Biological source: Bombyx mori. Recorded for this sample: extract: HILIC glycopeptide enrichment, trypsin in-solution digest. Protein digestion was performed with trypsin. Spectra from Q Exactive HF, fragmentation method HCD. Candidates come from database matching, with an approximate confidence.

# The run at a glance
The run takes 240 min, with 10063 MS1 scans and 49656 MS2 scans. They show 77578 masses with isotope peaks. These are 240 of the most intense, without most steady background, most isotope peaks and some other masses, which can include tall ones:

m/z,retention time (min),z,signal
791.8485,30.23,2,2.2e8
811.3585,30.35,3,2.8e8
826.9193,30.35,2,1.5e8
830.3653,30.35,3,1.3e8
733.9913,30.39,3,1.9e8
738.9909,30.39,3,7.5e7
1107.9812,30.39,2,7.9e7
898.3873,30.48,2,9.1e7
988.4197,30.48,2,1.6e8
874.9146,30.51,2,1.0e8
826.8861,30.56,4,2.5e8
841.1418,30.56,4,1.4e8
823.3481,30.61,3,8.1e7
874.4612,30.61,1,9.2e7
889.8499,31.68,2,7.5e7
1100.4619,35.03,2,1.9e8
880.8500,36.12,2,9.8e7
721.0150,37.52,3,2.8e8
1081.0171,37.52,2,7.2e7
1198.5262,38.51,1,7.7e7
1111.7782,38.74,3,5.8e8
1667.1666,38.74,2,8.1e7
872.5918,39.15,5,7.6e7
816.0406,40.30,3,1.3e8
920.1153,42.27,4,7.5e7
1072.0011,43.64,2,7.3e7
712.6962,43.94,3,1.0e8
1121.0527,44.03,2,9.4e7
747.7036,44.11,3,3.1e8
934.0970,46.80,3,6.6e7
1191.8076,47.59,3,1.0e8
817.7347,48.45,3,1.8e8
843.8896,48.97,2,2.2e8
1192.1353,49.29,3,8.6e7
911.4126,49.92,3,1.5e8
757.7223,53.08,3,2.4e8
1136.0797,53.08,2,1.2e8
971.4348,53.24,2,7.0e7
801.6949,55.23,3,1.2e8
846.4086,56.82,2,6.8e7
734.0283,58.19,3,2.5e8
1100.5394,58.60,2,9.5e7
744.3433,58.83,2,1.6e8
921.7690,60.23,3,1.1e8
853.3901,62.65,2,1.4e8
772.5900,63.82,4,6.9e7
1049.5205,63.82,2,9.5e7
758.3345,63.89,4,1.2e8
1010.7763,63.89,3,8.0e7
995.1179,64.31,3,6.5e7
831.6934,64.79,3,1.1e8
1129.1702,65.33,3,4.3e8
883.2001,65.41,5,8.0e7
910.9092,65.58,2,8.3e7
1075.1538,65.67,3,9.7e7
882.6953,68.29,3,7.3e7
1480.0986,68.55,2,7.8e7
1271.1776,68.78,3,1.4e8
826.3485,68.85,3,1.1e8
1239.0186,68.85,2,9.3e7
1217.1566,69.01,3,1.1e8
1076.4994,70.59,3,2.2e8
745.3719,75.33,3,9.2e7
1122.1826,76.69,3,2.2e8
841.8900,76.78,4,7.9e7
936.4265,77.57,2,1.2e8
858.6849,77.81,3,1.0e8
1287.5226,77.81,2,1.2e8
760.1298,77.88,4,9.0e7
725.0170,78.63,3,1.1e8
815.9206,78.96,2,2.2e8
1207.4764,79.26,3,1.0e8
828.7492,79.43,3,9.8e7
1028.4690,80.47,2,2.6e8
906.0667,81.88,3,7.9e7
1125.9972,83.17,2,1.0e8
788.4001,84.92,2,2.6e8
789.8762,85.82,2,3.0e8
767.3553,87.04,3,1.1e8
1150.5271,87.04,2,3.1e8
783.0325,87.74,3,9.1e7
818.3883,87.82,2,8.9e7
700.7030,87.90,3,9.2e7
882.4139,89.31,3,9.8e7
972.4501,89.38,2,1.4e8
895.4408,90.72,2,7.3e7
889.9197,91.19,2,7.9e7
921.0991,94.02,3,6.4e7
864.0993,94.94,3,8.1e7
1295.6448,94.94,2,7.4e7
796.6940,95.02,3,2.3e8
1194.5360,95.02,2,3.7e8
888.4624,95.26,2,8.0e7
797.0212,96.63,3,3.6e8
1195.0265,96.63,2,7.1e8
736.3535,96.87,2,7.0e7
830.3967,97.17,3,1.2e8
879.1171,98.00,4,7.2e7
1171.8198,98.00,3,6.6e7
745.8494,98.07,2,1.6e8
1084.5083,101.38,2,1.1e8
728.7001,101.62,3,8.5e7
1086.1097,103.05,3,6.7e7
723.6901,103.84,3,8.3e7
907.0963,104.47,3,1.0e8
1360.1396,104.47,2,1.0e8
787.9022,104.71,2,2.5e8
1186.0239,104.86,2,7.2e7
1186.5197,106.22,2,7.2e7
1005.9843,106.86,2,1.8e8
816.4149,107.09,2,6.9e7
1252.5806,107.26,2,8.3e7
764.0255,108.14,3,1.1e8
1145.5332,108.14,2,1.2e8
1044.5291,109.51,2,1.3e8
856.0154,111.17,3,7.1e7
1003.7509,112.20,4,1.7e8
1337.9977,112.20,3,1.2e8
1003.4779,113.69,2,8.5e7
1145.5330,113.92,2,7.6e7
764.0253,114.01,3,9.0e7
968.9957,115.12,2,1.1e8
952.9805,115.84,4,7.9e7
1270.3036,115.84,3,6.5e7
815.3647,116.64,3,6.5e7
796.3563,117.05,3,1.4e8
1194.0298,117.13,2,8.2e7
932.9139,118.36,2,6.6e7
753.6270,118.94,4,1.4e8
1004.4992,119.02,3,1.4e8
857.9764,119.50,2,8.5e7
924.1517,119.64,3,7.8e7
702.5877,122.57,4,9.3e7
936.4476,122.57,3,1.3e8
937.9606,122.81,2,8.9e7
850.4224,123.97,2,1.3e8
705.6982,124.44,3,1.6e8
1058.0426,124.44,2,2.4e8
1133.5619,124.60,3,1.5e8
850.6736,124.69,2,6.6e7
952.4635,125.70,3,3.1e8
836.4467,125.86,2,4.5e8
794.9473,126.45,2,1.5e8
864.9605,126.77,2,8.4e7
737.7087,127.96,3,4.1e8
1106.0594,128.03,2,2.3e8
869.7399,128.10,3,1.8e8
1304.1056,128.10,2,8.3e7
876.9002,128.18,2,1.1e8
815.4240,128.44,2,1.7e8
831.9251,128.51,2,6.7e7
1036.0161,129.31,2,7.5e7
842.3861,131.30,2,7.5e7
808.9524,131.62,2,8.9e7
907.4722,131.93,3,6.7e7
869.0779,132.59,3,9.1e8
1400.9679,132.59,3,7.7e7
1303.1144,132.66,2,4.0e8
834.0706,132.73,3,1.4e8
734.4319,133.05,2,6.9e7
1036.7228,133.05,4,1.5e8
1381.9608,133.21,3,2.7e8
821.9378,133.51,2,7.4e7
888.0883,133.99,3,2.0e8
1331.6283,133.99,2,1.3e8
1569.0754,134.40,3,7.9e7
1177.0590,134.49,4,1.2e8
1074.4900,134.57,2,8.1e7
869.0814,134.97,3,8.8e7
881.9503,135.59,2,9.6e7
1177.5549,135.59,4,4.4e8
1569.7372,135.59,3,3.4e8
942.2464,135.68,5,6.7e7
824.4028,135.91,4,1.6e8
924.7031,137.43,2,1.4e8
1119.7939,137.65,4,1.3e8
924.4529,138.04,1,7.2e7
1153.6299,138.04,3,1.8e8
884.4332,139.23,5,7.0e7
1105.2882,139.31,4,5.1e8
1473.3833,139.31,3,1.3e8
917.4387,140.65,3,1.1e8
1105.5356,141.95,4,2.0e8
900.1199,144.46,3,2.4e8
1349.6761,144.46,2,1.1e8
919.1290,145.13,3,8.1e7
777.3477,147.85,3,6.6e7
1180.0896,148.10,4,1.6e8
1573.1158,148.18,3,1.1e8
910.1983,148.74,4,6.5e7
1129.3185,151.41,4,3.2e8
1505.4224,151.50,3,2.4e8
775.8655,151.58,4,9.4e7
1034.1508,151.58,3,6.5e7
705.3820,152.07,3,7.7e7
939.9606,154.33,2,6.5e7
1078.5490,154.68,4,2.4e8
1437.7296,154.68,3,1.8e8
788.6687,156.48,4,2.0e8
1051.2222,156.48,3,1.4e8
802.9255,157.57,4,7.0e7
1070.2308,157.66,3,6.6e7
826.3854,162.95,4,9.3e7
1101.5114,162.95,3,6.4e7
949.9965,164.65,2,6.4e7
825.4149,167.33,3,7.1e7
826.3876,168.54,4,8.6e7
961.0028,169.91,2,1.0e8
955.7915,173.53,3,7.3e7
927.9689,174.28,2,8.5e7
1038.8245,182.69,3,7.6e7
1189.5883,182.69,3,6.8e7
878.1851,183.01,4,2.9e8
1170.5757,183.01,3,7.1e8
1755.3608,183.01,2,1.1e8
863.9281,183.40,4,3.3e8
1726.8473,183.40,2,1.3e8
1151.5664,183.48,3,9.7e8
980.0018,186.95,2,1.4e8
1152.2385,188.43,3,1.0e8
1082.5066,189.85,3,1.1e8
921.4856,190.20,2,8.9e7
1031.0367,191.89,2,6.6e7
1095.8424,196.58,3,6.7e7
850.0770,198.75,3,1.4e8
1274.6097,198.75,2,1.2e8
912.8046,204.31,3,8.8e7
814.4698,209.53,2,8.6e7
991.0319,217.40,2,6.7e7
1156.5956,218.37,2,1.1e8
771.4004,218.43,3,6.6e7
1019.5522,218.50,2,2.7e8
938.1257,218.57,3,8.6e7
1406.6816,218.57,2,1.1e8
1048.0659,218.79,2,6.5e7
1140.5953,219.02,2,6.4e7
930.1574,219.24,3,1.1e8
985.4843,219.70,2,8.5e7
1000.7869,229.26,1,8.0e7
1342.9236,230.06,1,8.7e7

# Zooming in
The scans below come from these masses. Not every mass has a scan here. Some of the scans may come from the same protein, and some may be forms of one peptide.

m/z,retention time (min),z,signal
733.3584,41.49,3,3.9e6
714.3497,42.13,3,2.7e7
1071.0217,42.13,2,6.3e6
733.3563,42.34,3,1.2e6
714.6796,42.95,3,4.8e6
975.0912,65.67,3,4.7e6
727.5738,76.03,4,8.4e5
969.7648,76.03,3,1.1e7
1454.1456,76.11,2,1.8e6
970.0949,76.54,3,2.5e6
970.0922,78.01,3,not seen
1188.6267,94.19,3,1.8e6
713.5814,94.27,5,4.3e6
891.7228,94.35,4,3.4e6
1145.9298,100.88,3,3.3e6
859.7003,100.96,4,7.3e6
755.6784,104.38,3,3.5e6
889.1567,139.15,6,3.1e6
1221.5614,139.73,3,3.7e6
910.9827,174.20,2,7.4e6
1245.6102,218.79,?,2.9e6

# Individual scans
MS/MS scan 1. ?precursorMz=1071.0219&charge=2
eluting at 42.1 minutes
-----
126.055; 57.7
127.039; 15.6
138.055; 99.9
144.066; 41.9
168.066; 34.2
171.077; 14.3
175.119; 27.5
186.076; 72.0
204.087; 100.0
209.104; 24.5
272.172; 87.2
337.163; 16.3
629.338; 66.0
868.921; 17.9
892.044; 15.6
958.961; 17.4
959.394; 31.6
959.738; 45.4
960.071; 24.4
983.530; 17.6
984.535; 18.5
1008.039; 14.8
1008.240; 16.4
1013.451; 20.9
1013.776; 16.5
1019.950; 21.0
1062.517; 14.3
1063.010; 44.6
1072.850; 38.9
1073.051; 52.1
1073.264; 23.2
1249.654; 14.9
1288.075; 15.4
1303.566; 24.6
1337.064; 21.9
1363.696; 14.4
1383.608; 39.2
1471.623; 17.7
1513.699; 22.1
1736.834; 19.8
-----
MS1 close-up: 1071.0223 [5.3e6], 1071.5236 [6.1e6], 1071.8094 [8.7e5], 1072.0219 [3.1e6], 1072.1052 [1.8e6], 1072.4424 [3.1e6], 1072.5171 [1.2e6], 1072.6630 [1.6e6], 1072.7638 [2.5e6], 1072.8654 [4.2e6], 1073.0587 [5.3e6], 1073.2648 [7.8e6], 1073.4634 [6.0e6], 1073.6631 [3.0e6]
Top hit: AHQQNAENHQSGPIPGGSGVR - fairly confident
Source protein: Transcriptional activator protein Pur-beta (A0A8R2HLL2)
Peak identities: 629.338 is y(7) | 175.119 is y(1) | 209.104 is b(2) | 984.535 is y(11) isotope | 983.530 is y(11) | 337.163 is b(3)

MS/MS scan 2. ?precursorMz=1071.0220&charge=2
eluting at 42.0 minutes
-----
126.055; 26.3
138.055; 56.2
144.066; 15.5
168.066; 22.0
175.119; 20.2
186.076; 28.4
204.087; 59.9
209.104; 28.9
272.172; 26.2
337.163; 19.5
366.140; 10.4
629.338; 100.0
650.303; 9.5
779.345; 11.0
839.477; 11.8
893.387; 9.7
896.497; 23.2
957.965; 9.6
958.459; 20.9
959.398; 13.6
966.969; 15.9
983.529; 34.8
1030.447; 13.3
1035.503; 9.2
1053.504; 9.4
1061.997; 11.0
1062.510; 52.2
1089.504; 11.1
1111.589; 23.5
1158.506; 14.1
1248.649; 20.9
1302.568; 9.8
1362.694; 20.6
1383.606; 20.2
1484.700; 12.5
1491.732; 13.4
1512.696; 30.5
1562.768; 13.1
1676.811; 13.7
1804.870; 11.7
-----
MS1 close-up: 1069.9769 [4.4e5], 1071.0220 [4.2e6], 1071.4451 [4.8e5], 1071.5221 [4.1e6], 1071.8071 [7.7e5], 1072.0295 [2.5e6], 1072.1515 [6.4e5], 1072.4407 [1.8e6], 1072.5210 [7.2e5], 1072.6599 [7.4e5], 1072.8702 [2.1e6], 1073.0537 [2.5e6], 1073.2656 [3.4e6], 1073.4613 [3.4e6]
The same precursor as scan 1 and at about the same time. Shared peaks include that scan's b(2), b(3), y(1), y(7) and y(11).
Top hit: AHQQNAENHQSGPIPGGSGVR - confident
Source protein: Transcriptional activator protein Pur-beta (A0A8R2HLL2)
Peak identities: 629.338 is y(7) | 1062.510 is prec-NH3^2+ | 983.529 is y(11) | 1512.696 is b(14) | 209.104 is b(2) | 1111.589 is y(12) | 896.497 is y(10) | 958.459 is y(19)-NH3^2+ | 1248.649 is y(13) | 1362.694 is y(14) | 175.119 is y(1) | 337.163 is b(3) | 966.969 is y(19)^2+ | 1158.506 is b(10) | 1676.811 is y(17) | 1491.732 is y(15) | 1030.447 is b(9) | 1562.768 is y(16) | 1484.700 is a(14) | 839.477 is y(9) | 1804.870 is y(18) | 779.345 is b(7) | 1302.568 is b(12) | 893.387 is b(8) | 957.965 is y(19)-H2O^2+ | 650.303 is b(6) | 1035.503 is y(20)^2+

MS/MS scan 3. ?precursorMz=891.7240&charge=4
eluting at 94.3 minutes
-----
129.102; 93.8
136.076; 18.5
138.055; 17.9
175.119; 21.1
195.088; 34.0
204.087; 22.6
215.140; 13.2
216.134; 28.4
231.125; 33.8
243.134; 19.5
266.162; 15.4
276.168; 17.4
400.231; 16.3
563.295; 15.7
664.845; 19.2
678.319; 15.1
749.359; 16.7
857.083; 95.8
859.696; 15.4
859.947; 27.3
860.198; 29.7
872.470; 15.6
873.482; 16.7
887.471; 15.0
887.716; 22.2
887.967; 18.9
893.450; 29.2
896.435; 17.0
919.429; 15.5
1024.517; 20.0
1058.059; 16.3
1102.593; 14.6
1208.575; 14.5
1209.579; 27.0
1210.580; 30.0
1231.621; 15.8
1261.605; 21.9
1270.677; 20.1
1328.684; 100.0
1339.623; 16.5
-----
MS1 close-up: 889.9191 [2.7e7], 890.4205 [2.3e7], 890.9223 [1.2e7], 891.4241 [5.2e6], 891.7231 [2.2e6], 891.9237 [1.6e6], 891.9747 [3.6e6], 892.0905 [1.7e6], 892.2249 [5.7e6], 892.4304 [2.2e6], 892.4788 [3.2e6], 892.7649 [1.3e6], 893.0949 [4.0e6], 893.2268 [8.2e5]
Top hit: KHLEDIC(cam)KPTVQTGNVSISKPETQQLNLETR - fairly confident
Source protein: Eukaryotic translation initiation factor 3 subunit A (A0A8R2APM8)
Peak identities: 1328.684 is y(11) | 860.198 is y(30)^4+ 2nd isotope | 859.947 is y(30)^4+ isotope | 887.716 is prec-NH3^4+ isotope | 175.119 is y(1) | 1270.677 is y(23)^2+ | 1024.517 is b(8) | 664.845 is y(11)^2+ | 887.967 is prec-NH3^4+ 2nd isotope | 276.168 is y(2) | 896.435 is b(7) | 873.482 is y(7) | 1058.059 is y(19)^2+ | 1231.621 is y(10) | 872.470 is y(15)^2+ | 859.696 is y(30)^4+ | 266.162 is b(2) | 887.471 is prec-NH3^4+ | 1102.593 is y(9)

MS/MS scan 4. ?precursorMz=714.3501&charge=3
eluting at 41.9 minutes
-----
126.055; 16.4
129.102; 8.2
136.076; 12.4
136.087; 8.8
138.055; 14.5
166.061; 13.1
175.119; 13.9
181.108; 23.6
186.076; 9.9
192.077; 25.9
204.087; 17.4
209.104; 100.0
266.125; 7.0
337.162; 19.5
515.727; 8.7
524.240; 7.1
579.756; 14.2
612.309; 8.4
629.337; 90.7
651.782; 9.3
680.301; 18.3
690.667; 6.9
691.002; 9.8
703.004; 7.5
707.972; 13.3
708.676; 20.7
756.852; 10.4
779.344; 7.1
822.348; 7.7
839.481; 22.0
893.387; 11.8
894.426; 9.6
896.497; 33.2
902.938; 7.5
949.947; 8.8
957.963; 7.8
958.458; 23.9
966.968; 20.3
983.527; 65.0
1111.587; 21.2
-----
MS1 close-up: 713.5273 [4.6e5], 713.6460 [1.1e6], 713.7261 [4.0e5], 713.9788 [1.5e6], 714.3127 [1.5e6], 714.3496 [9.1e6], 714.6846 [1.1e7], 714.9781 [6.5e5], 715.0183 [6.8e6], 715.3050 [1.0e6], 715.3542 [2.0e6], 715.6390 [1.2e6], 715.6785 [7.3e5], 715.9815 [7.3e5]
Same neutral mass as scan 1, in a different charge state and at about the same time. Shared peaks include that scan's b(2), b(3), y(1), y(7) and y(11).
Top hit: AHQQNAENHQSGPIPGGSGVR - confident
Source protein: Transcriptional activator protein Pur-beta (A0A8R2HLL2)
Peak identities: 209.104 is b(2) | 629.337 is y(7) | 983.527 is y(11) | 896.497 is y(10) | 958.458 is y(19)-NH3^2+ | 181.108 is a(2) | 839.481 is y(9) | 1111.587 is y(12) | 708.676 is prec-NH3^3+ | 966.968 is y(19)^2+ | 337.162 is b(3) | 579.756 is b(10)^2+ | 175.119 is y(1) | 893.387 is b(8) | 756.852 is b(14)^2+ | 691.002 is y(20)^3+ isotope | 894.426 is y(18)-NH3^2+ | 651.782 is b(12)^2+ | 515.727 is b(9)^2+ | 612.309 is y(7)-NH3 | 957.963 is y(19)-H2O^2+ | 902.938 is y(18)^2+ | 779.344 is b(7) | 266.125 is int. HQ | 690.667 is y(20)^3+

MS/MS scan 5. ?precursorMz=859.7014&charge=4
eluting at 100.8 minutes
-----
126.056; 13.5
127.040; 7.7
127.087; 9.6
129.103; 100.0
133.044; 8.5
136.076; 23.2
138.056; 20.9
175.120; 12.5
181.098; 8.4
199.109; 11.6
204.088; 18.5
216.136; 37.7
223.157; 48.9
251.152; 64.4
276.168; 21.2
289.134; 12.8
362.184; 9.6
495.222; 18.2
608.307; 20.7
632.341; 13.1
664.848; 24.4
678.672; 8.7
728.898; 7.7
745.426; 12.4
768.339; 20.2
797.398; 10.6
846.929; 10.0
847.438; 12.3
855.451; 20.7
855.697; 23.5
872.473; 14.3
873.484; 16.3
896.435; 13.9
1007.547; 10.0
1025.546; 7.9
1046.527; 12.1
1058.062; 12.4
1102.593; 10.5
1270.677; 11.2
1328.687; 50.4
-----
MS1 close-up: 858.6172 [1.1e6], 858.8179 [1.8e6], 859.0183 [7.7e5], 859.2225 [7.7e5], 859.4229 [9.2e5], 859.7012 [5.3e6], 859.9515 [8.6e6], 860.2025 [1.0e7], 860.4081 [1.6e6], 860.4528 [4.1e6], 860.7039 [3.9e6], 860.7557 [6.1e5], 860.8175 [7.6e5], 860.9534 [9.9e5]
Compared with scan 3, this peptide measures about 128.09 Da lighter. Shared peaks include that scan's y(2), y(7), y(9), y(11), y(11)^2+, y(15)^2+, y(19)^2+ and y(23)^2+. Moved by the same mass: scan 3's b(7) to 768.339 (b(6) here), b(8) to 896.435 (b(7) here).
Top hit: HLEDIC(cam)KPTVQTGNVSISKPETQQLNLETR - confident
Source protein: Eukaryotic translation initiation factor 3 subunit A (A0A8R2APM8)
Peak identities: 251.152 is b(2) | 1328.687 is y(11) | 223.157 is a(2) | 216.136 is int. SK | 664.848 is y(11)^2+ | 276.168 is y(2) | 608.307 is b(5) | 768.339 is b(6) | 495.222 is b(4) | 873.484 is y(7) | 872.473 is y(15)^2+ | 896.435 is b(7) | 632.341 is y(5) | 289.134 is int. C(cam)K | 175.120 is y(1) | 1058.062 is y(19)^2+ | 745.426 is y(6) | 847.438 is b(15)^2+ isotope | 199.109 is int. PT | 1270.677 is y(23)^2+ | 797.398 is b(14)^2+ | 1102.593 is y(9) | 1007.547 is y(18)^2+ | 846.929 is b(15)^2+ | 362.184 is b(3)-H2O | 133.044 is imm. C(cam) | 181.098 is int. PT-H2O | 728.898 is y(12)^2+

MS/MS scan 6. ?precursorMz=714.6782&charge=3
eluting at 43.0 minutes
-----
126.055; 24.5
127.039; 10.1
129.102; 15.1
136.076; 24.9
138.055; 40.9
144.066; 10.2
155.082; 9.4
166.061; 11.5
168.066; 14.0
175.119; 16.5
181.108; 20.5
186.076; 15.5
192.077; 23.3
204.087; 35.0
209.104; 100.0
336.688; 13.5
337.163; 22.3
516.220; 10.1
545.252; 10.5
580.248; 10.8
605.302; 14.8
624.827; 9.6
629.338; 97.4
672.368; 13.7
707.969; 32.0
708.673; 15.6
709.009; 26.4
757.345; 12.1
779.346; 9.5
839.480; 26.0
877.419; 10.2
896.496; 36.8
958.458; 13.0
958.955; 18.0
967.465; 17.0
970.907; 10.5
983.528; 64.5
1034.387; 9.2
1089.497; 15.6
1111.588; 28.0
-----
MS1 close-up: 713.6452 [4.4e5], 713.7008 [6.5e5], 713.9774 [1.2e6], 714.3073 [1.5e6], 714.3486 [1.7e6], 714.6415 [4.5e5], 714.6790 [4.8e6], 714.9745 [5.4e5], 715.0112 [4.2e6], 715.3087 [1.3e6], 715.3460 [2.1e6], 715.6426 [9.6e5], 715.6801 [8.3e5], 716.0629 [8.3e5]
Against scan 2, the neutral mass is about 0.98 Da heavier. The peaks in common include scan 2's b(3), b(7), y(1), y(7), y(9), y(10), y(11) and y(12). Shifted by that mass, divided by the ion's charge: scan 2's y(19)^2+ to 967.465.
Top hit: AHQQNAEN(deam)HQSGPIPGGSGVR - leaning; or AHQQN(deam)AENHQSGPIPGGSGVR - doubtful
Source protein: Transcriptional activator protein Pur-beta (A0A8R2HLL2)
Peak identities for the leading candidate: 209.104 is b(2) | 629.338 is y(7) | 983.528 is y(11) | 896.496 is y(10) | 1111.588 is y(12) | 709.009 is prec-H2O^3+ isotope | 839.480 is y(9) | 337.163 is b(3) | 181.108 is a(2) | 958.955 is y(19)-NH3^2+ | 967.465 is y(19)^2+ | 175.119 is y(1) | 708.673 is prec-H2O^3+ | 958.458 is y(19)-H2O^2+ | 757.345 is b(14)^2+ | 580.248 is b(10)^2+ | 516.220 is b(9)^2+ | 624.827 is y(13)^2+ | 779.346 is b(7) | 155.082 is int. GP

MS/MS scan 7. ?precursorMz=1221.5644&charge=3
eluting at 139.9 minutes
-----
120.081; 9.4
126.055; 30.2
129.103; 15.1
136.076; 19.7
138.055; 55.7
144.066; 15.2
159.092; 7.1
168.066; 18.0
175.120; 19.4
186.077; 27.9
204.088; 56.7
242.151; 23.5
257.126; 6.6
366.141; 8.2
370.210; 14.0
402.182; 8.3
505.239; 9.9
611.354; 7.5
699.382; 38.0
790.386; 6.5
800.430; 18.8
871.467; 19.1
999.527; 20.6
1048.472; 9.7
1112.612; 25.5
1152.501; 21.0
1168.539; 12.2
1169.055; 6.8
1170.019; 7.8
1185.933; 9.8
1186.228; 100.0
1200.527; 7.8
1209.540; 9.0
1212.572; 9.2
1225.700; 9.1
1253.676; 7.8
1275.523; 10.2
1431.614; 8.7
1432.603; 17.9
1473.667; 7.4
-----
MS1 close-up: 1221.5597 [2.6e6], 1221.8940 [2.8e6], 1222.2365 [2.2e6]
Top hit: C(cam)VHFGVEAGGGEWC(cam)SAADEAC(cam)GGAILQATPAEQVR as its M+2 isotope - tentative
Source protein: Eukaryotic translation initiation factor 3 subunit A (A0A8R2APM8), if the peptide is right
Peak identities: 699.382 is y(6) | 1112.612 is y(10) | 242.151 is int. GAI | 999.527 is y(9) | 175.120 is y(1) | 871.467 is y(8) | 800.430 is y(7) | 120.081 is imm. F | 1225.700 is y(11) | 159.092 is imm. W

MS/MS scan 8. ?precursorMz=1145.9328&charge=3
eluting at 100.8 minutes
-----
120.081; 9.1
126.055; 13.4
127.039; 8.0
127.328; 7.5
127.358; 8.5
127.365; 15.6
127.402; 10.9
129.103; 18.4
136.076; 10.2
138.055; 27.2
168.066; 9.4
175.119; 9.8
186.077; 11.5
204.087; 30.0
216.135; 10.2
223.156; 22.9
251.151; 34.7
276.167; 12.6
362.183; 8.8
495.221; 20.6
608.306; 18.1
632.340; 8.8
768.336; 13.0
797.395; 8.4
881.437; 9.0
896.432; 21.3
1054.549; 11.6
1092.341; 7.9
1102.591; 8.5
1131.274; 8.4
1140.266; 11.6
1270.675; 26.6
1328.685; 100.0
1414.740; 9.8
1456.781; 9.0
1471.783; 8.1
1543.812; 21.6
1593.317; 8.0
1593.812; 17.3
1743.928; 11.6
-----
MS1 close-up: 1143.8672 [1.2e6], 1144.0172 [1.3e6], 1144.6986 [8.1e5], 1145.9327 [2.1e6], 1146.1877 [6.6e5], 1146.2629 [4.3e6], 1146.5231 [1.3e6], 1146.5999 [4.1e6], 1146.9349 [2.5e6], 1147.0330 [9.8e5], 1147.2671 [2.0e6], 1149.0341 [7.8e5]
Same neutral mass as scan 5, at another charge and at about the same time. Recurring here: that scan's b(7), b(14)^2+, y(1), y(2), y(5), y(9), y(11) and y(23)^2+.
Top hit: HLEDIC(cam)KPTVQTGNVSISKPETQQLNLETR - fairly confident
Source protein: Eukaryotic translation initiation factor 3 subunit A (A0A8R2APM8)
Peak identities: 1328.685 is y(11) | 251.151 is b(2) | 1270.675 is y(23)^2+ | 223.156 is a(2) | 1543.812 is y(13) | 896.432 is b(7) | 495.221 is b(4) | 608.306 is b(5) | 1593.812 is y(28)^2+ isotope | 768.336 is b(6) | 276.167 is y(2) | 1743.928 is y(15) | 1054.549 is b(19)^2+ | 216.135 is int. SK | 175.119 is y(1) | 1414.740 is y(25)^2+ | 881.437 is b(16)-H2O^2+ | 1456.781 is y(12) | 632.340 is y(5) | 362.183 is b(3)-H2O | 1102.591 is y(9) | 797.395 is b(14)^2+ | 1593.317 is y(28)^2+

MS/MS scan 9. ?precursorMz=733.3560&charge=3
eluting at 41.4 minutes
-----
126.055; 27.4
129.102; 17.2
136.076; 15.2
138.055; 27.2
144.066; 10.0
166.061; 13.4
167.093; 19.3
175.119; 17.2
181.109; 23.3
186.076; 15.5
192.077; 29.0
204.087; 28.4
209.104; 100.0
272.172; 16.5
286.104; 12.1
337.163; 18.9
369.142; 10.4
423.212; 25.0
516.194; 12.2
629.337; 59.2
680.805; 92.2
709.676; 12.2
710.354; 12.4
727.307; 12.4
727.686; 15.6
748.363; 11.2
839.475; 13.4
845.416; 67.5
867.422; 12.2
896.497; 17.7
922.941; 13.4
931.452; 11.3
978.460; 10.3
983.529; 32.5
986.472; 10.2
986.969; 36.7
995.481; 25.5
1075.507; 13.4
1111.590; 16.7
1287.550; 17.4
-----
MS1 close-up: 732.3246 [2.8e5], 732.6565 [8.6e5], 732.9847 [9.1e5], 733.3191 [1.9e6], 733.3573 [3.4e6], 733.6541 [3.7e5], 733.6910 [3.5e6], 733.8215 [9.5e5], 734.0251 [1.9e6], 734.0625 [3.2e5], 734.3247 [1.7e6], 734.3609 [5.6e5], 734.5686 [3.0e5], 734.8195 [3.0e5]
Compared with scan 2, the neutral mass is about 57.02 Da heavier. Recurring here: scan 2's b(2), b(3), y(1), y(7), y(9), y(10), y(11) and y(12). Shifted by that mass, divided by the ion's charge: scan 2's y(19)^2+ to 995.481.
Top hit: AHQQNAENH(cam)QSGPIPGGSGVR - leaning
Source protein: Transcriptional activator protein Pur-beta (A0A8R2HLL2), if the peptide is right
Peak identities: 209.104 is b(2) | 629.337 is y(7) | 986.969 is y(19)-NH3^2+ | 983.529 is y(11) | 995.481 is y(19)^2+ | 181.109 is a(2) | 337.163 is b(3) | 896.497 is y(10) | 175.119 is y(1) | 1111.590 is y(12) | 839.475 is y(9) | 922.941 is y(18)-NH3^2+ | 710.354 is y(14)^2+ | 867.422 is y(17)^2+ | 709.676 is y(20)^3+ | 931.452 is y(18)^2+ | 986.472 is y(19)-H2O^2+

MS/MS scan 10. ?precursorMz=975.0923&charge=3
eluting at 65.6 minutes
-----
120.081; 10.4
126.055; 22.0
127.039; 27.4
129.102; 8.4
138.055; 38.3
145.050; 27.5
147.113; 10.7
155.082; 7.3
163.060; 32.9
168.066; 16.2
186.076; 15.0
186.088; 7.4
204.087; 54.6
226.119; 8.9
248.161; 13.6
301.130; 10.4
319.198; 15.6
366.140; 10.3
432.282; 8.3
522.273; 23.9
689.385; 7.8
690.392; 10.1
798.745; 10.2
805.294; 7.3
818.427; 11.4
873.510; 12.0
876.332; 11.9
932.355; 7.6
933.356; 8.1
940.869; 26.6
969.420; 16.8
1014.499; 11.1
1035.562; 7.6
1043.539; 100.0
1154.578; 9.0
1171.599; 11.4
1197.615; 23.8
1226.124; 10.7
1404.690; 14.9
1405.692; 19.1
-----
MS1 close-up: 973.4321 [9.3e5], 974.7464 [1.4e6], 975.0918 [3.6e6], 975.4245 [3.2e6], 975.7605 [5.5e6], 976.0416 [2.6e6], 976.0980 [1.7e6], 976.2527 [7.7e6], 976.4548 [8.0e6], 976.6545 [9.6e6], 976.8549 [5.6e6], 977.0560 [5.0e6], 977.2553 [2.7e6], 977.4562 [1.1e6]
Top hit: YHGQGM(ox)DAGGNNFDSGQQPQEQELATK - fairly confident
Source protein: Transcriptional activator protein Pur-beta (A0A8R2HLL2)
Peak identities: 1043.539 is y(9) | 940.869 is b(18)^2+ | 522.273 is y(9)^2+ | 969.420 is prec-NH3^3+ | 319.198 is y(3) | 248.161 is y(2) | 876.332 is b(8) | 818.427 is y(7) | 1171.599 is y(10) | 147.113 is y(1) | 301.130 is b(2) | 120.081 is imm. F | 1154.578 is y(10)-NH3 | 226.119 is int. QP | 129.102 is y(1)-H2O | 432.282 is y(4) | 933.356 is b(9) | 689.385 is y(6) | 932.355 is b(18)-NH3^2+ | 186.088 is int. GQ | 805.294 is b(7)

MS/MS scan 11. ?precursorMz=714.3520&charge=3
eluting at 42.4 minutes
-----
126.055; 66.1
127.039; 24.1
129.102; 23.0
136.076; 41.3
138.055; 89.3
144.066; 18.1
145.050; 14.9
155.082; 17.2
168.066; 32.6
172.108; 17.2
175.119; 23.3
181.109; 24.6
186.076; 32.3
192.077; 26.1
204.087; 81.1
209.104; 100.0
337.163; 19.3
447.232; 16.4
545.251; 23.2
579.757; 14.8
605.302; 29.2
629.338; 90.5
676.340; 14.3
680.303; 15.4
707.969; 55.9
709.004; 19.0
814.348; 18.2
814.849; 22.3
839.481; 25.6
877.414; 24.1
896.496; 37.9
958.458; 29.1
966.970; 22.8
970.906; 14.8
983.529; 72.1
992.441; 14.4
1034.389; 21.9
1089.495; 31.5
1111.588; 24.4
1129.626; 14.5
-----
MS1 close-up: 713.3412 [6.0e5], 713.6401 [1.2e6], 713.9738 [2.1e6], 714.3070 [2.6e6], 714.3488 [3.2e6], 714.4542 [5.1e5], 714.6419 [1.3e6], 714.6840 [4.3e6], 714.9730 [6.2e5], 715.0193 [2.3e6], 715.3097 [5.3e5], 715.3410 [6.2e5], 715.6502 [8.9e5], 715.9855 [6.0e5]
Same neutral mass as scan 2, in a different charge state and at about the same time. Shared peaks include that scan's b(3), y(1), y(7), y(9), y(10), y(11), y(12) and y(19)^2+.
Top hit: AHQQNAENHQSGPIPGGSGVR - fairly confident
Source protein: Transcriptional activator protein Pur-beta (A0A8R2HLL2)
Peak identities: 209.104 is b(2) | 629.338 is y(7) | 983.529 is y(11) | 896.496 is y(10) | 958.458 is y(19)-NH3^2+ | 839.481 is y(9) | 181.109 is a(2) | 1111.588 is y(12) | 175.119 is y(1) | 966.970 is y(19)^2+ | 337.163 is b(3) | 579.757 is b(10)^2+

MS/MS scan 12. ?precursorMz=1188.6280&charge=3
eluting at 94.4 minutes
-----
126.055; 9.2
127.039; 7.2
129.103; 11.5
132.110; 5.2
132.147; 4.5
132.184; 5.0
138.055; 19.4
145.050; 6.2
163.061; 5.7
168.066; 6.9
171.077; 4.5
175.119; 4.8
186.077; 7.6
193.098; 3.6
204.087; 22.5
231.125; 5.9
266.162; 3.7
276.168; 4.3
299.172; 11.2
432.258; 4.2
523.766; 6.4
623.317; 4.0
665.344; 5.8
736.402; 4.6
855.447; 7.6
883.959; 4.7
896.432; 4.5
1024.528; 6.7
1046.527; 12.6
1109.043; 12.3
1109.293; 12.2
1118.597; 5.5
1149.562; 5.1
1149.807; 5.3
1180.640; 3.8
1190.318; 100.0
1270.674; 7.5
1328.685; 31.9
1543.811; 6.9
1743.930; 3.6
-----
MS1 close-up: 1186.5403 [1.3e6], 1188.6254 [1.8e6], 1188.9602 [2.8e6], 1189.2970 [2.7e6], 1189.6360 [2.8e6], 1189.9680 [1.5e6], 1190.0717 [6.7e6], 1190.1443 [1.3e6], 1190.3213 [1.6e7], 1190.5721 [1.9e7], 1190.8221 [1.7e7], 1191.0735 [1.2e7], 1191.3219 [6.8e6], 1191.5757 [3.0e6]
Same neutral mass as scan 3, in a different charge state and at about the same time. Shared peaks include that scan's b(2), b(7), b(8), y(1), y(2), y(11) and y(23)^2+.
Top hit: KHLEDIC(cam)KPTVQTGNVSISKPETQQLNLETR - fairly confident
Source protein: Eukaryotic translation initiation factor 3 subunit A (A0A8R2APM8)
Peak identities: 1328.685 is y(11) | 1270.674 is y(23)^2+ | 1543.811 is y(13) | 1024.528 is b(8) | 1118.597 is b(20)^2+ | 175.119 is y(1) | 736.402 is b(6) | 896.432 is b(7) | 276.168 is y(2) | 623.317 is b(5) | 266.162 is b(2) | 1743.930 is y(15)

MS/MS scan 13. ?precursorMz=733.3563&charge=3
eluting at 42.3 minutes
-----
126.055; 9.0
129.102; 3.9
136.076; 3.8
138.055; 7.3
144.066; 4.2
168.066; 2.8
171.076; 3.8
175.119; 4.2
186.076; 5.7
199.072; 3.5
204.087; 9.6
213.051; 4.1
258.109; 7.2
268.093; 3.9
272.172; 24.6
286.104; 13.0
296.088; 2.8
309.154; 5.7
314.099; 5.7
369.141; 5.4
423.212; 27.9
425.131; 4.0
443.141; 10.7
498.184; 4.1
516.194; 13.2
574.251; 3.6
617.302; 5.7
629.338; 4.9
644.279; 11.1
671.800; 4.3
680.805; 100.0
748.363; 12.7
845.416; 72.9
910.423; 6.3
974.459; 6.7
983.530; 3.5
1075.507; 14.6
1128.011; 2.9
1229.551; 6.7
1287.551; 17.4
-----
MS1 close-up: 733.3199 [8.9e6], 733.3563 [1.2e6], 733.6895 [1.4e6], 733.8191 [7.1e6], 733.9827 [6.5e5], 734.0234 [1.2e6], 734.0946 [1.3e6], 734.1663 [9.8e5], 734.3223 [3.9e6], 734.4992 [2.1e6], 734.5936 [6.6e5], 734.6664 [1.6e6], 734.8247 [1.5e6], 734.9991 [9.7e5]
Top hit: (cam)-AHQQNAENHQSGPIPGGSGVR - doubtful; or AHQQNAENH(cam)QSGPIPGGSGVR - doubtful; or AH(cam)QQNAENHQSGPIPGGSGVR - doubtful
Source protein: Transcriptional activator protein Pur-beta (A0A8R2HLL2), if the peptide is right
Peak identities for the leading candidate: 629.338 is y(7) | 175.119 is y(1) | 983.530 is y(11)

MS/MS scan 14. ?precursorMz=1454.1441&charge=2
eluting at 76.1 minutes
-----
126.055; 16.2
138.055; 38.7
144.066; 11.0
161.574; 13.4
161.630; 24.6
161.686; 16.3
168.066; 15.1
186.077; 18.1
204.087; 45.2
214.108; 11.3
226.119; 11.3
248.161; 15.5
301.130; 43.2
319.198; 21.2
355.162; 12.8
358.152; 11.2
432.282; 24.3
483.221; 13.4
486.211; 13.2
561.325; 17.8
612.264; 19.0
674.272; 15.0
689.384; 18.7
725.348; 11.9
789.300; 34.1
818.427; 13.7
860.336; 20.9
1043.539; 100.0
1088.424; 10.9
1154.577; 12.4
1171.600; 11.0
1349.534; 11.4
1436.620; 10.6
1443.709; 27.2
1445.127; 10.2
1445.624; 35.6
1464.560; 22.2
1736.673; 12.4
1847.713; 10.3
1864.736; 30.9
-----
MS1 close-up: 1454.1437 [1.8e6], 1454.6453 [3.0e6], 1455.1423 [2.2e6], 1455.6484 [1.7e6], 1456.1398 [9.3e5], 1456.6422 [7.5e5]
Against scan 10, the neutral mass is about 15.98 Da lighter. Shared peaks include that scan's b(2), y(2), y(3), y(4), y(6), y(7), y(9) and y(10). Shifted by that mass: that scan's b(7) to 789.300, b(8) to 860.336.
Top hit: YHGQGMDAGGNNFDSGQQPQEQELATK - confident
Source protein: Transcriptional activator protein Pur-beta (A0A8R2HLL2)
Peak identities: 1043.539 is y(9) | 301.130 is b(2) | 1445.624 is prec-NH3^2+ | 789.300 is b(7) | 1864.736 is b(18) | 1443.709 is y(13) | 432.282 is y(4) | 1464.560 is b(14) | 319.198 is y(3) | 860.336 is b(8) | 612.264 is int. PQEQE | 689.384 is y(6) | 561.325 is y(5) | 248.161 is y(2) | 674.272 is b(6) | 818.427 is y(7) | 483.221 is int. QPQE | 486.211 is b(4) | 355.162 is int. PQE | 1736.673 is b(17) | 1154.577 is y(10)-NH3 | 725.348 is int. PQEQEL | 1349.534 is b(13) | 226.119 is int. QP | 358.152 is b(3) | 1171.600 is y(10) | 1088.424 is b(11) | 1847.713 is b(18)-NH3 | 1445.127 is prec-H2O^2+

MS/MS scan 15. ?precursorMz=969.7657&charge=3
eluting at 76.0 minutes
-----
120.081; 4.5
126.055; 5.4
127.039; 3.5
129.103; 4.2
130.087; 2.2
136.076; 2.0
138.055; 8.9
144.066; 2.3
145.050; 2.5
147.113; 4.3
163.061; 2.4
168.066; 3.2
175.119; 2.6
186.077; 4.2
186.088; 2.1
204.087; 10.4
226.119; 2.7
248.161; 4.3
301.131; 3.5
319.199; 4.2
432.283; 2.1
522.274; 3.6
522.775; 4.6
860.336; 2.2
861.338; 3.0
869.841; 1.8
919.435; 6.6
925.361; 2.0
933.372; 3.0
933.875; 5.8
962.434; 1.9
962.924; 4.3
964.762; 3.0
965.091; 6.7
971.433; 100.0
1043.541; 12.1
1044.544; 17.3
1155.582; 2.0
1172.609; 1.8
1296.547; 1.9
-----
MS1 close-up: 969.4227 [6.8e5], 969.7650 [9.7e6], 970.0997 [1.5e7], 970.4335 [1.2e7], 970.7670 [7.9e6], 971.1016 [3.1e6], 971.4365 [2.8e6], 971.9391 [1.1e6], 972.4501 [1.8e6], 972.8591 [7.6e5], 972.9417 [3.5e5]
The same neutral mass as scan 14, at another charge and at about the same time. Shared peaks include scan 14's b(2), b(8), y(2), y(3), y(4) and y(9).
Top hit: YHGQGMDAGGNNFDSGQQPQEQELATK - fairly confident
Source protein: Transcriptional activator protein Pur-beta (A0A8R2HLL2)
Peak identities: 1043.541 is y(9) | 522.775 is y(9)^2+ isotope | 120.081 is imm. F | 147.113 is y(1) | 248.161 is y(2) | 319.199 is y(3) | 129.103 is y(1)-H2O | 522.274 is y(9)^2+ | 301.131 is b(2) | 130.087 is y(1)-NH3 | 860.336 is b(8) | 432.283 is y(4) | 136.076 is imm. Y

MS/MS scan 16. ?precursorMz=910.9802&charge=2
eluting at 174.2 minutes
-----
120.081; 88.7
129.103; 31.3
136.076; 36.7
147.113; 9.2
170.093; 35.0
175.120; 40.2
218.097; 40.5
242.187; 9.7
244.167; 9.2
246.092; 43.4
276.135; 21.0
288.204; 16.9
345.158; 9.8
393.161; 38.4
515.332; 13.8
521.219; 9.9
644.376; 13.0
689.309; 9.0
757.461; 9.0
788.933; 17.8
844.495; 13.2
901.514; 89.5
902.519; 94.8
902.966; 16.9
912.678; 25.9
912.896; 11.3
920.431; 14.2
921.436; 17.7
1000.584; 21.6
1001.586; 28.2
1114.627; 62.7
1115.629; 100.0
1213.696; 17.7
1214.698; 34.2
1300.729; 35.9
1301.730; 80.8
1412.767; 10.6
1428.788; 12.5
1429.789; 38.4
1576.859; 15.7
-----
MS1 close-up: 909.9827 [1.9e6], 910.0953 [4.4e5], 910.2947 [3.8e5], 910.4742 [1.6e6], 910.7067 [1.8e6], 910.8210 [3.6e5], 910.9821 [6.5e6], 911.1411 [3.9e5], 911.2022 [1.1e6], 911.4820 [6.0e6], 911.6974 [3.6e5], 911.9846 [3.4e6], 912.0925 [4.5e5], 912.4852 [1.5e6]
Top hit: NMFQSVNVGSLEQVIR - confident
Source protein: Eukaryotic translation initiation factor 3 subunit A (A0A8R2APM8)
Peak identities: 902.519 is y(8) isotope | 901.514 is y(8) | 120.081 is imm. F | 1114.627 is y(10) | 246.092 is b(2) | 218.097 is a(2) | 175.120 is y(1) | 393.161 is b(3) | 1300.729 is y(12) | 1000.584 is y(9) | 276.135 is int. FQ | 1213.696 is y(11) | 288.204 is y(2) | 920.431 is b(8) | 515.332 is y(4) | 844.495 is y(7) | 644.376 is y(5) | 1428.788 is y(13) | 521.219 is b(4) | 689.309 is b(6)-H2O | 757.461 is y(6)

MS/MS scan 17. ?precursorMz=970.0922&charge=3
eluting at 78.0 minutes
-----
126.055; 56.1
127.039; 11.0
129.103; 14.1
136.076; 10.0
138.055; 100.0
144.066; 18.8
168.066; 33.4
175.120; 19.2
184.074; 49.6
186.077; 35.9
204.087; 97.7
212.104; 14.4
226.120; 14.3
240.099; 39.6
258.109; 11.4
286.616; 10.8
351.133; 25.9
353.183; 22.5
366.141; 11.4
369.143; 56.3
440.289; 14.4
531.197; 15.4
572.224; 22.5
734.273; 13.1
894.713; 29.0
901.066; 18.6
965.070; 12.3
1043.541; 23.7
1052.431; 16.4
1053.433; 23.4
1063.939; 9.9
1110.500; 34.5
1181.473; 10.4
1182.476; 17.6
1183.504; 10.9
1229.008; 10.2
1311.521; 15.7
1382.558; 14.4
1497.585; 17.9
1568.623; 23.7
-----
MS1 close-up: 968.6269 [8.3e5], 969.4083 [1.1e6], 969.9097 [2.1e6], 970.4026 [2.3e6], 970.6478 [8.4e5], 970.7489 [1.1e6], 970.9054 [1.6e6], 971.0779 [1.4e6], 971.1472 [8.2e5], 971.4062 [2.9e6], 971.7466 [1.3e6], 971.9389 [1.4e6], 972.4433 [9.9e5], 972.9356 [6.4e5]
Top hit: YHGQGMDAGGNN(deam)FDSGQQPQEQELATK - doubtful; or YHGQGMDAGGN(deam)NFDSGQQPQEQELATK - doubtful; or YHGQGMDAGGNNFDSGQQPQEQELATK as its M+1 isotope - doubtful; or YHGQGMDAGGNNFDSGQ(deam)QPQEQELATK - doubtful
Source protein: Transcriptional activator protein Pur-beta (A0A8R2HLL2), if the peptide is right
Peak identities for the leading candidate: 1043.541 is y(9) | 129.103 is y(1)-H2O | 1183.504 is y(22)^2+ | 136.076 is imm. Y

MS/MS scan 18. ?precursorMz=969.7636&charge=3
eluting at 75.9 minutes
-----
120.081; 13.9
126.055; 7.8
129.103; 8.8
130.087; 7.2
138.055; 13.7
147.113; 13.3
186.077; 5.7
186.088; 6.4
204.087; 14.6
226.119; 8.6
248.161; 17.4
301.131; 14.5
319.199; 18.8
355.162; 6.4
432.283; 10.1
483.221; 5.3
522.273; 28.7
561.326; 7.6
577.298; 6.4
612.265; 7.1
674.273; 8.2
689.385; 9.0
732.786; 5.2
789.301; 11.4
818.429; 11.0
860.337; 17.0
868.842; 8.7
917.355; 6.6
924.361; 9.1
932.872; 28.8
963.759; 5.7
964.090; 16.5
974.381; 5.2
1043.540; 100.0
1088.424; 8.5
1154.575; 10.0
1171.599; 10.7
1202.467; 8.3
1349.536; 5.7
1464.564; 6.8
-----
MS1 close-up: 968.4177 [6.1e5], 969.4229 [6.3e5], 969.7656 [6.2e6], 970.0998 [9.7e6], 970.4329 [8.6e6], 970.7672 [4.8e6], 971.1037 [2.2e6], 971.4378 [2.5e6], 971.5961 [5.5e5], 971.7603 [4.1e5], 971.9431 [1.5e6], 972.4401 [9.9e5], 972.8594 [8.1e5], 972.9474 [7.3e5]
The same neutral mass as scan 14, in a different charge state and at about the same time. The peaks in common include scan 14's y(2), y(3), y(4), y(5), y(6), y(7), y(9) and y(10).
Top hit: YHGQGMDAGGNNFDSGQQPQEQELATK - confident
Source protein: Transcriptional activator protein Pur-beta (A0A8R2HLL2)
Peak identities: 1043.540 is y(9) | 932.872 is b(18)^2+ | 522.273 is y(9)^2+ | 319.199 is y(3) | 248.161 is y(2) | 860.337 is b(8) | 964.090 is prec-NH3^3+ | 301.131 is b(2) | 120.081 is imm. F | 147.113 is y(1) | 789.301 is b(7) | 818.429 is y(7) | 1171.599 is y(10) | 432.283 is y(4) | 1154.575 is y(10)-NH3 | 924.361 is b(18)-NH3^2+ | 689.385 is y(6) | 129.103 is y(1)-H2O | 868.842 is b(17)^2+ | 226.119 is int. QP | 1088.424 is b(11) | 1202.467 is b(12) | 674.273 is b(6) | 561.326 is y(5) | 130.087 is y(1)-NH3 | 612.265 is int. PQEQE | 1464.564 is b(14) | 917.355 is b(9) | 577.298 is y(10)-H2O^2+ | 186.088 is int. GQ | 355.162 is int. PQE | 963.759 is prec-H2O^3+ | 1349.536 is b(13) | 483.221 is int. QPQE | 974.381 is b(10) | 732.786 is b(14)^2+

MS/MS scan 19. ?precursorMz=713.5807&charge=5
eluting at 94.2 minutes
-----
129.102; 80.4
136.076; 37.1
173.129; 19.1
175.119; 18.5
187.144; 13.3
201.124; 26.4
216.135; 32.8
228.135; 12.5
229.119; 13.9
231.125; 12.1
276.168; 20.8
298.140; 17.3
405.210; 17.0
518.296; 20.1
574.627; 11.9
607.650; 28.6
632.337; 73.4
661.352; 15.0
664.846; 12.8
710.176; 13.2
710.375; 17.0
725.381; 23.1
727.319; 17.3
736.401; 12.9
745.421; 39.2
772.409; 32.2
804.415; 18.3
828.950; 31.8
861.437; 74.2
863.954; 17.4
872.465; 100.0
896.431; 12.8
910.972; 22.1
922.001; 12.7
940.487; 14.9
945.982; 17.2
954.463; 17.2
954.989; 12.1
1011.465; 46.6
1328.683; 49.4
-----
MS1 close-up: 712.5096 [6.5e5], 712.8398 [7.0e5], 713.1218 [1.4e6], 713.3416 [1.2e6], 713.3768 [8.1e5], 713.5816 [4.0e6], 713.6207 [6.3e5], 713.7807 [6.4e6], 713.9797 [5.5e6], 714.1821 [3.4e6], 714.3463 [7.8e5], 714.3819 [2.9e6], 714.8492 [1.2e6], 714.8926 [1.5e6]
The same neutral mass as scan 3, at another charge and at about the same time. Recurring here: that scan's b(7), y(1), y(2), y(11), y(11)^2+ and y(15)^2+.
Top hit: KHLEDIC(cam)KPTVQTGNVSISKPETQQLNLETR - confident
Source protein: Eukaryotic translation initiation factor 3 subunit A (A0A8R2APM8)
Peak identities: 872.465 is y(15)^2+ | 861.437 is b(15)^2+ | 632.337 is y(5) | 1328.683 is y(11) | 745.421 is y(6) | 216.135 is int. SK | 772.409 is y(13)^2+ | 828.950 is y(14)^2+ | 607.650 is b(16)^3+ | 201.124 is int. TV | 725.381 is b(12)^2+ | 910.972 is b(16)^2+ | 276.168 is y(2) | 518.296 is y(4) | 173.129 is int. TV-CO | 175.119 is y(1) | 804.415 is b(14)^2+ | 863.954 is y(15)-NH3^2+ | 945.982 is b(17)-NH3^2+ | 405.210 is y(3) | 710.375 is prec-NH3^5+ isotope | 661.352 is b(11)^2+ | 940.487 is b(25)^3+ | 229.119 is int. DI | 710.176 is prec-NH3^5+ | 736.401 is b(6) | 664.846 is y(11)^2+ | 896.431 is b(7) | 922.001 is y(16)^2+ | 228.135 is int. VQ | 574.627 is b(15)^3+

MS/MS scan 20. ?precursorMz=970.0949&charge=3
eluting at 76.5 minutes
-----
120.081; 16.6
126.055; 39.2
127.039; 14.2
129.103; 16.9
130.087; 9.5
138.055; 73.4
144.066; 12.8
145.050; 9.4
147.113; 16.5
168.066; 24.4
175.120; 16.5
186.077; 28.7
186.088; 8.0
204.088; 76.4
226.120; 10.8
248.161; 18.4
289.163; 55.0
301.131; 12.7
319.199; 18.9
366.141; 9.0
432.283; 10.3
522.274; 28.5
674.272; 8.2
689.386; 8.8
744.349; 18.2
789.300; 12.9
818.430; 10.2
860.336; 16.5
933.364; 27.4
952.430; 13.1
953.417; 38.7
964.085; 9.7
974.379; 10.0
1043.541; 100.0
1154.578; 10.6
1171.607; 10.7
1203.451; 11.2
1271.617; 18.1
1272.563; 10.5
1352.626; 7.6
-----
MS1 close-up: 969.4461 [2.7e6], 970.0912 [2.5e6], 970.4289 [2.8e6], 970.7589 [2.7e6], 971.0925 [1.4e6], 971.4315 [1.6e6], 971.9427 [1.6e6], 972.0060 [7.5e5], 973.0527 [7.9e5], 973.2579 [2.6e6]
Relative to scan 15, the neutral mass is about 0.99 Da heavier. The peaks in common include scan 15's b(2), b(8), y(1), y(2), y(3), y(4), y(9) and y(9)^2+.
Top hit: YHGQGMDAGGNN(deam)FDSGQQPQEQELATK - tentative; or YHGQGMDAGGN(deam)NFDSGQQPQEQELATK - tentative
Source protein: Transcriptional activator protein Pur-beta (A0A8R2HLL2)
Peak identities for the leading candidate: 1043.541 is y(9) | 522.274 is y(9)^2+ | 933.364 is b(18)^2+ | 319.199 is y(3) | 248.161 is y(2) | 129.103 is y(1)-H2O | 120.081 is imm. F | 860.336 is b(8) | 147.113 is y(1) | 789.300 is b(7) | 301.131 is b(2) | 1203.451 is b(12) | 226.120 is int. QP | 1171.607 is y(10) | 1154.578 is y(10)-NH3 | 432.283 is y(4) | 818.430 is y(7) | 974.379 is b(10) | 964.085 is prec-H2O^3+ | 130.087 is y(1)-NH3 | 689.386 is y(6) | 674.272 is b(6) | 186.088 is int. GQ

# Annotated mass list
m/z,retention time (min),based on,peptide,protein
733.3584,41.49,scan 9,AHQQNAENH(cam)QSGPIPGGSGVR (uncertain),"Transcriptional activator protein Pur-beta (A0A8R2HLL2), if the peptide is right"
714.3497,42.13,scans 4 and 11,AHQQNAENHQSGPIPGGSGVR,Transcriptional activator protein Pur-beta (A0A8R2HLL2)
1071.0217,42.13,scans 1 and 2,AHQQNAENHQSGPIPGGSGVR,Transcriptional activator protein Pur-beta (A0A8R2HLL2)
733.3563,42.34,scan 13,(cam)-AHQQNAENHQSGPIPGGSGVR (only a guess),"Transcriptional activator protein Pur-beta (A0A8R2HLL2), if the peptide is right"
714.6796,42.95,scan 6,AHQQNAEN(deam)HQSGPIPGGSGVR (site uncertain),Transcriptional activator protein Pur-beta (A0A8R2HLL2)
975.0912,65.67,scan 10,YHGQGM(ox)DAGGNNFDSGQQPQEQELATK,Transcriptional activator protein Pur-beta (A0A8R2HLL2)
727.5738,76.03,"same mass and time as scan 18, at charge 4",YHGQGMDAGGNNFDSGQQPQEQELATK,Transcriptional activator protein Pur-beta (A0A8R2HLL2)
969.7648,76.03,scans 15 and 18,YHGQGMDAGGNNFDSGQQPQEQELATK,Transcriptional activator protein Pur-beta (A0A8R2HLL2)
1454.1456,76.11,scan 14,YHGQGMDAGGNNFDSGQQPQEQELATK,Transcriptional activator protein Pur-beta (A0A8R2HLL2)
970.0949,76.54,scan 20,YHGQGMDAGGNN(deam)FDSGQQPQEQELATK (site uncertain),Transcriptional activator protein Pur-beta (A0A8R2HLL2)
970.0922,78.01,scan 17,YHGQGMDAGGNN(deam)FDSGQQPQEQELATK (only a guess),"Transcriptional activator protein Pur-beta (A0A8R2HLL2), if the peptide is right"
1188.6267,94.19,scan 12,KHLEDIC(cam)KPTVQTGNVSISKPETQQLNLETR,Eukaryotic translation initiation factor 3 subunit A (A0A8R2APM8)
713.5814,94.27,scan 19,KHLEDIC(cam)KPTVQTGNVSISKPETQQLNLETR,Eukaryotic translation initiation factor 3 subunit A (A0A8R2APM8)
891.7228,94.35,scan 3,KHLEDIC(cam)KPTVQTGNVSISKPETQQLNLETR,Eukaryotic translation initiation factor 3 subunit A (A0A8R2APM8)
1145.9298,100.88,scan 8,HLEDIC(cam)KPTVQTGNVSISKPETQQLNLETR,Eukaryotic translation initiation factor 3 subunit A (A0A8R2APM8)
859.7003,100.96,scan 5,HLEDIC(cam)KPTVQTGNVSISKPETQQLNLETR,Eukaryotic translation initiation factor 3 subunit A (A0A8R2APM8)
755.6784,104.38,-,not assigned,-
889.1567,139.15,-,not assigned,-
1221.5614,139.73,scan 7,C(cam)VHFGVEAGGGEWC(cam)SAADEAC(cam)GGAILQATPAEQVR as its M+2 isotope (uncertain),"Eukaryotic translation initiation factor 3 subunit A (A0A8R2APM8), if the peptide is right"
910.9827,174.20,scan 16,NMFQSVNVGSLEQVIR,Eukaryotic translation initiation factor 3 subunit A (A0A8R2APM8)
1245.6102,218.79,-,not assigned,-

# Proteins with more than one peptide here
- Scans 1, 2, 4, 6, 10, 11, 14, 15, 18 and 20: 2 peptides of Transcriptional activator protein Pur-beta (A0A8R2HLL2). These scans cover residues 16-42 and 260-280 of its 304 residues. Scans 9, 13 and 17 may belong here too.
- Scans 3, 5, 8, 12, 16 and 19: 3 peptides of Eukaryotic translation initiation factor 3 subunit A (A0A8R2APM8). These scans cover residues 78-93 and 205-235 of its 1180 residues. Scan 7 may belong here too.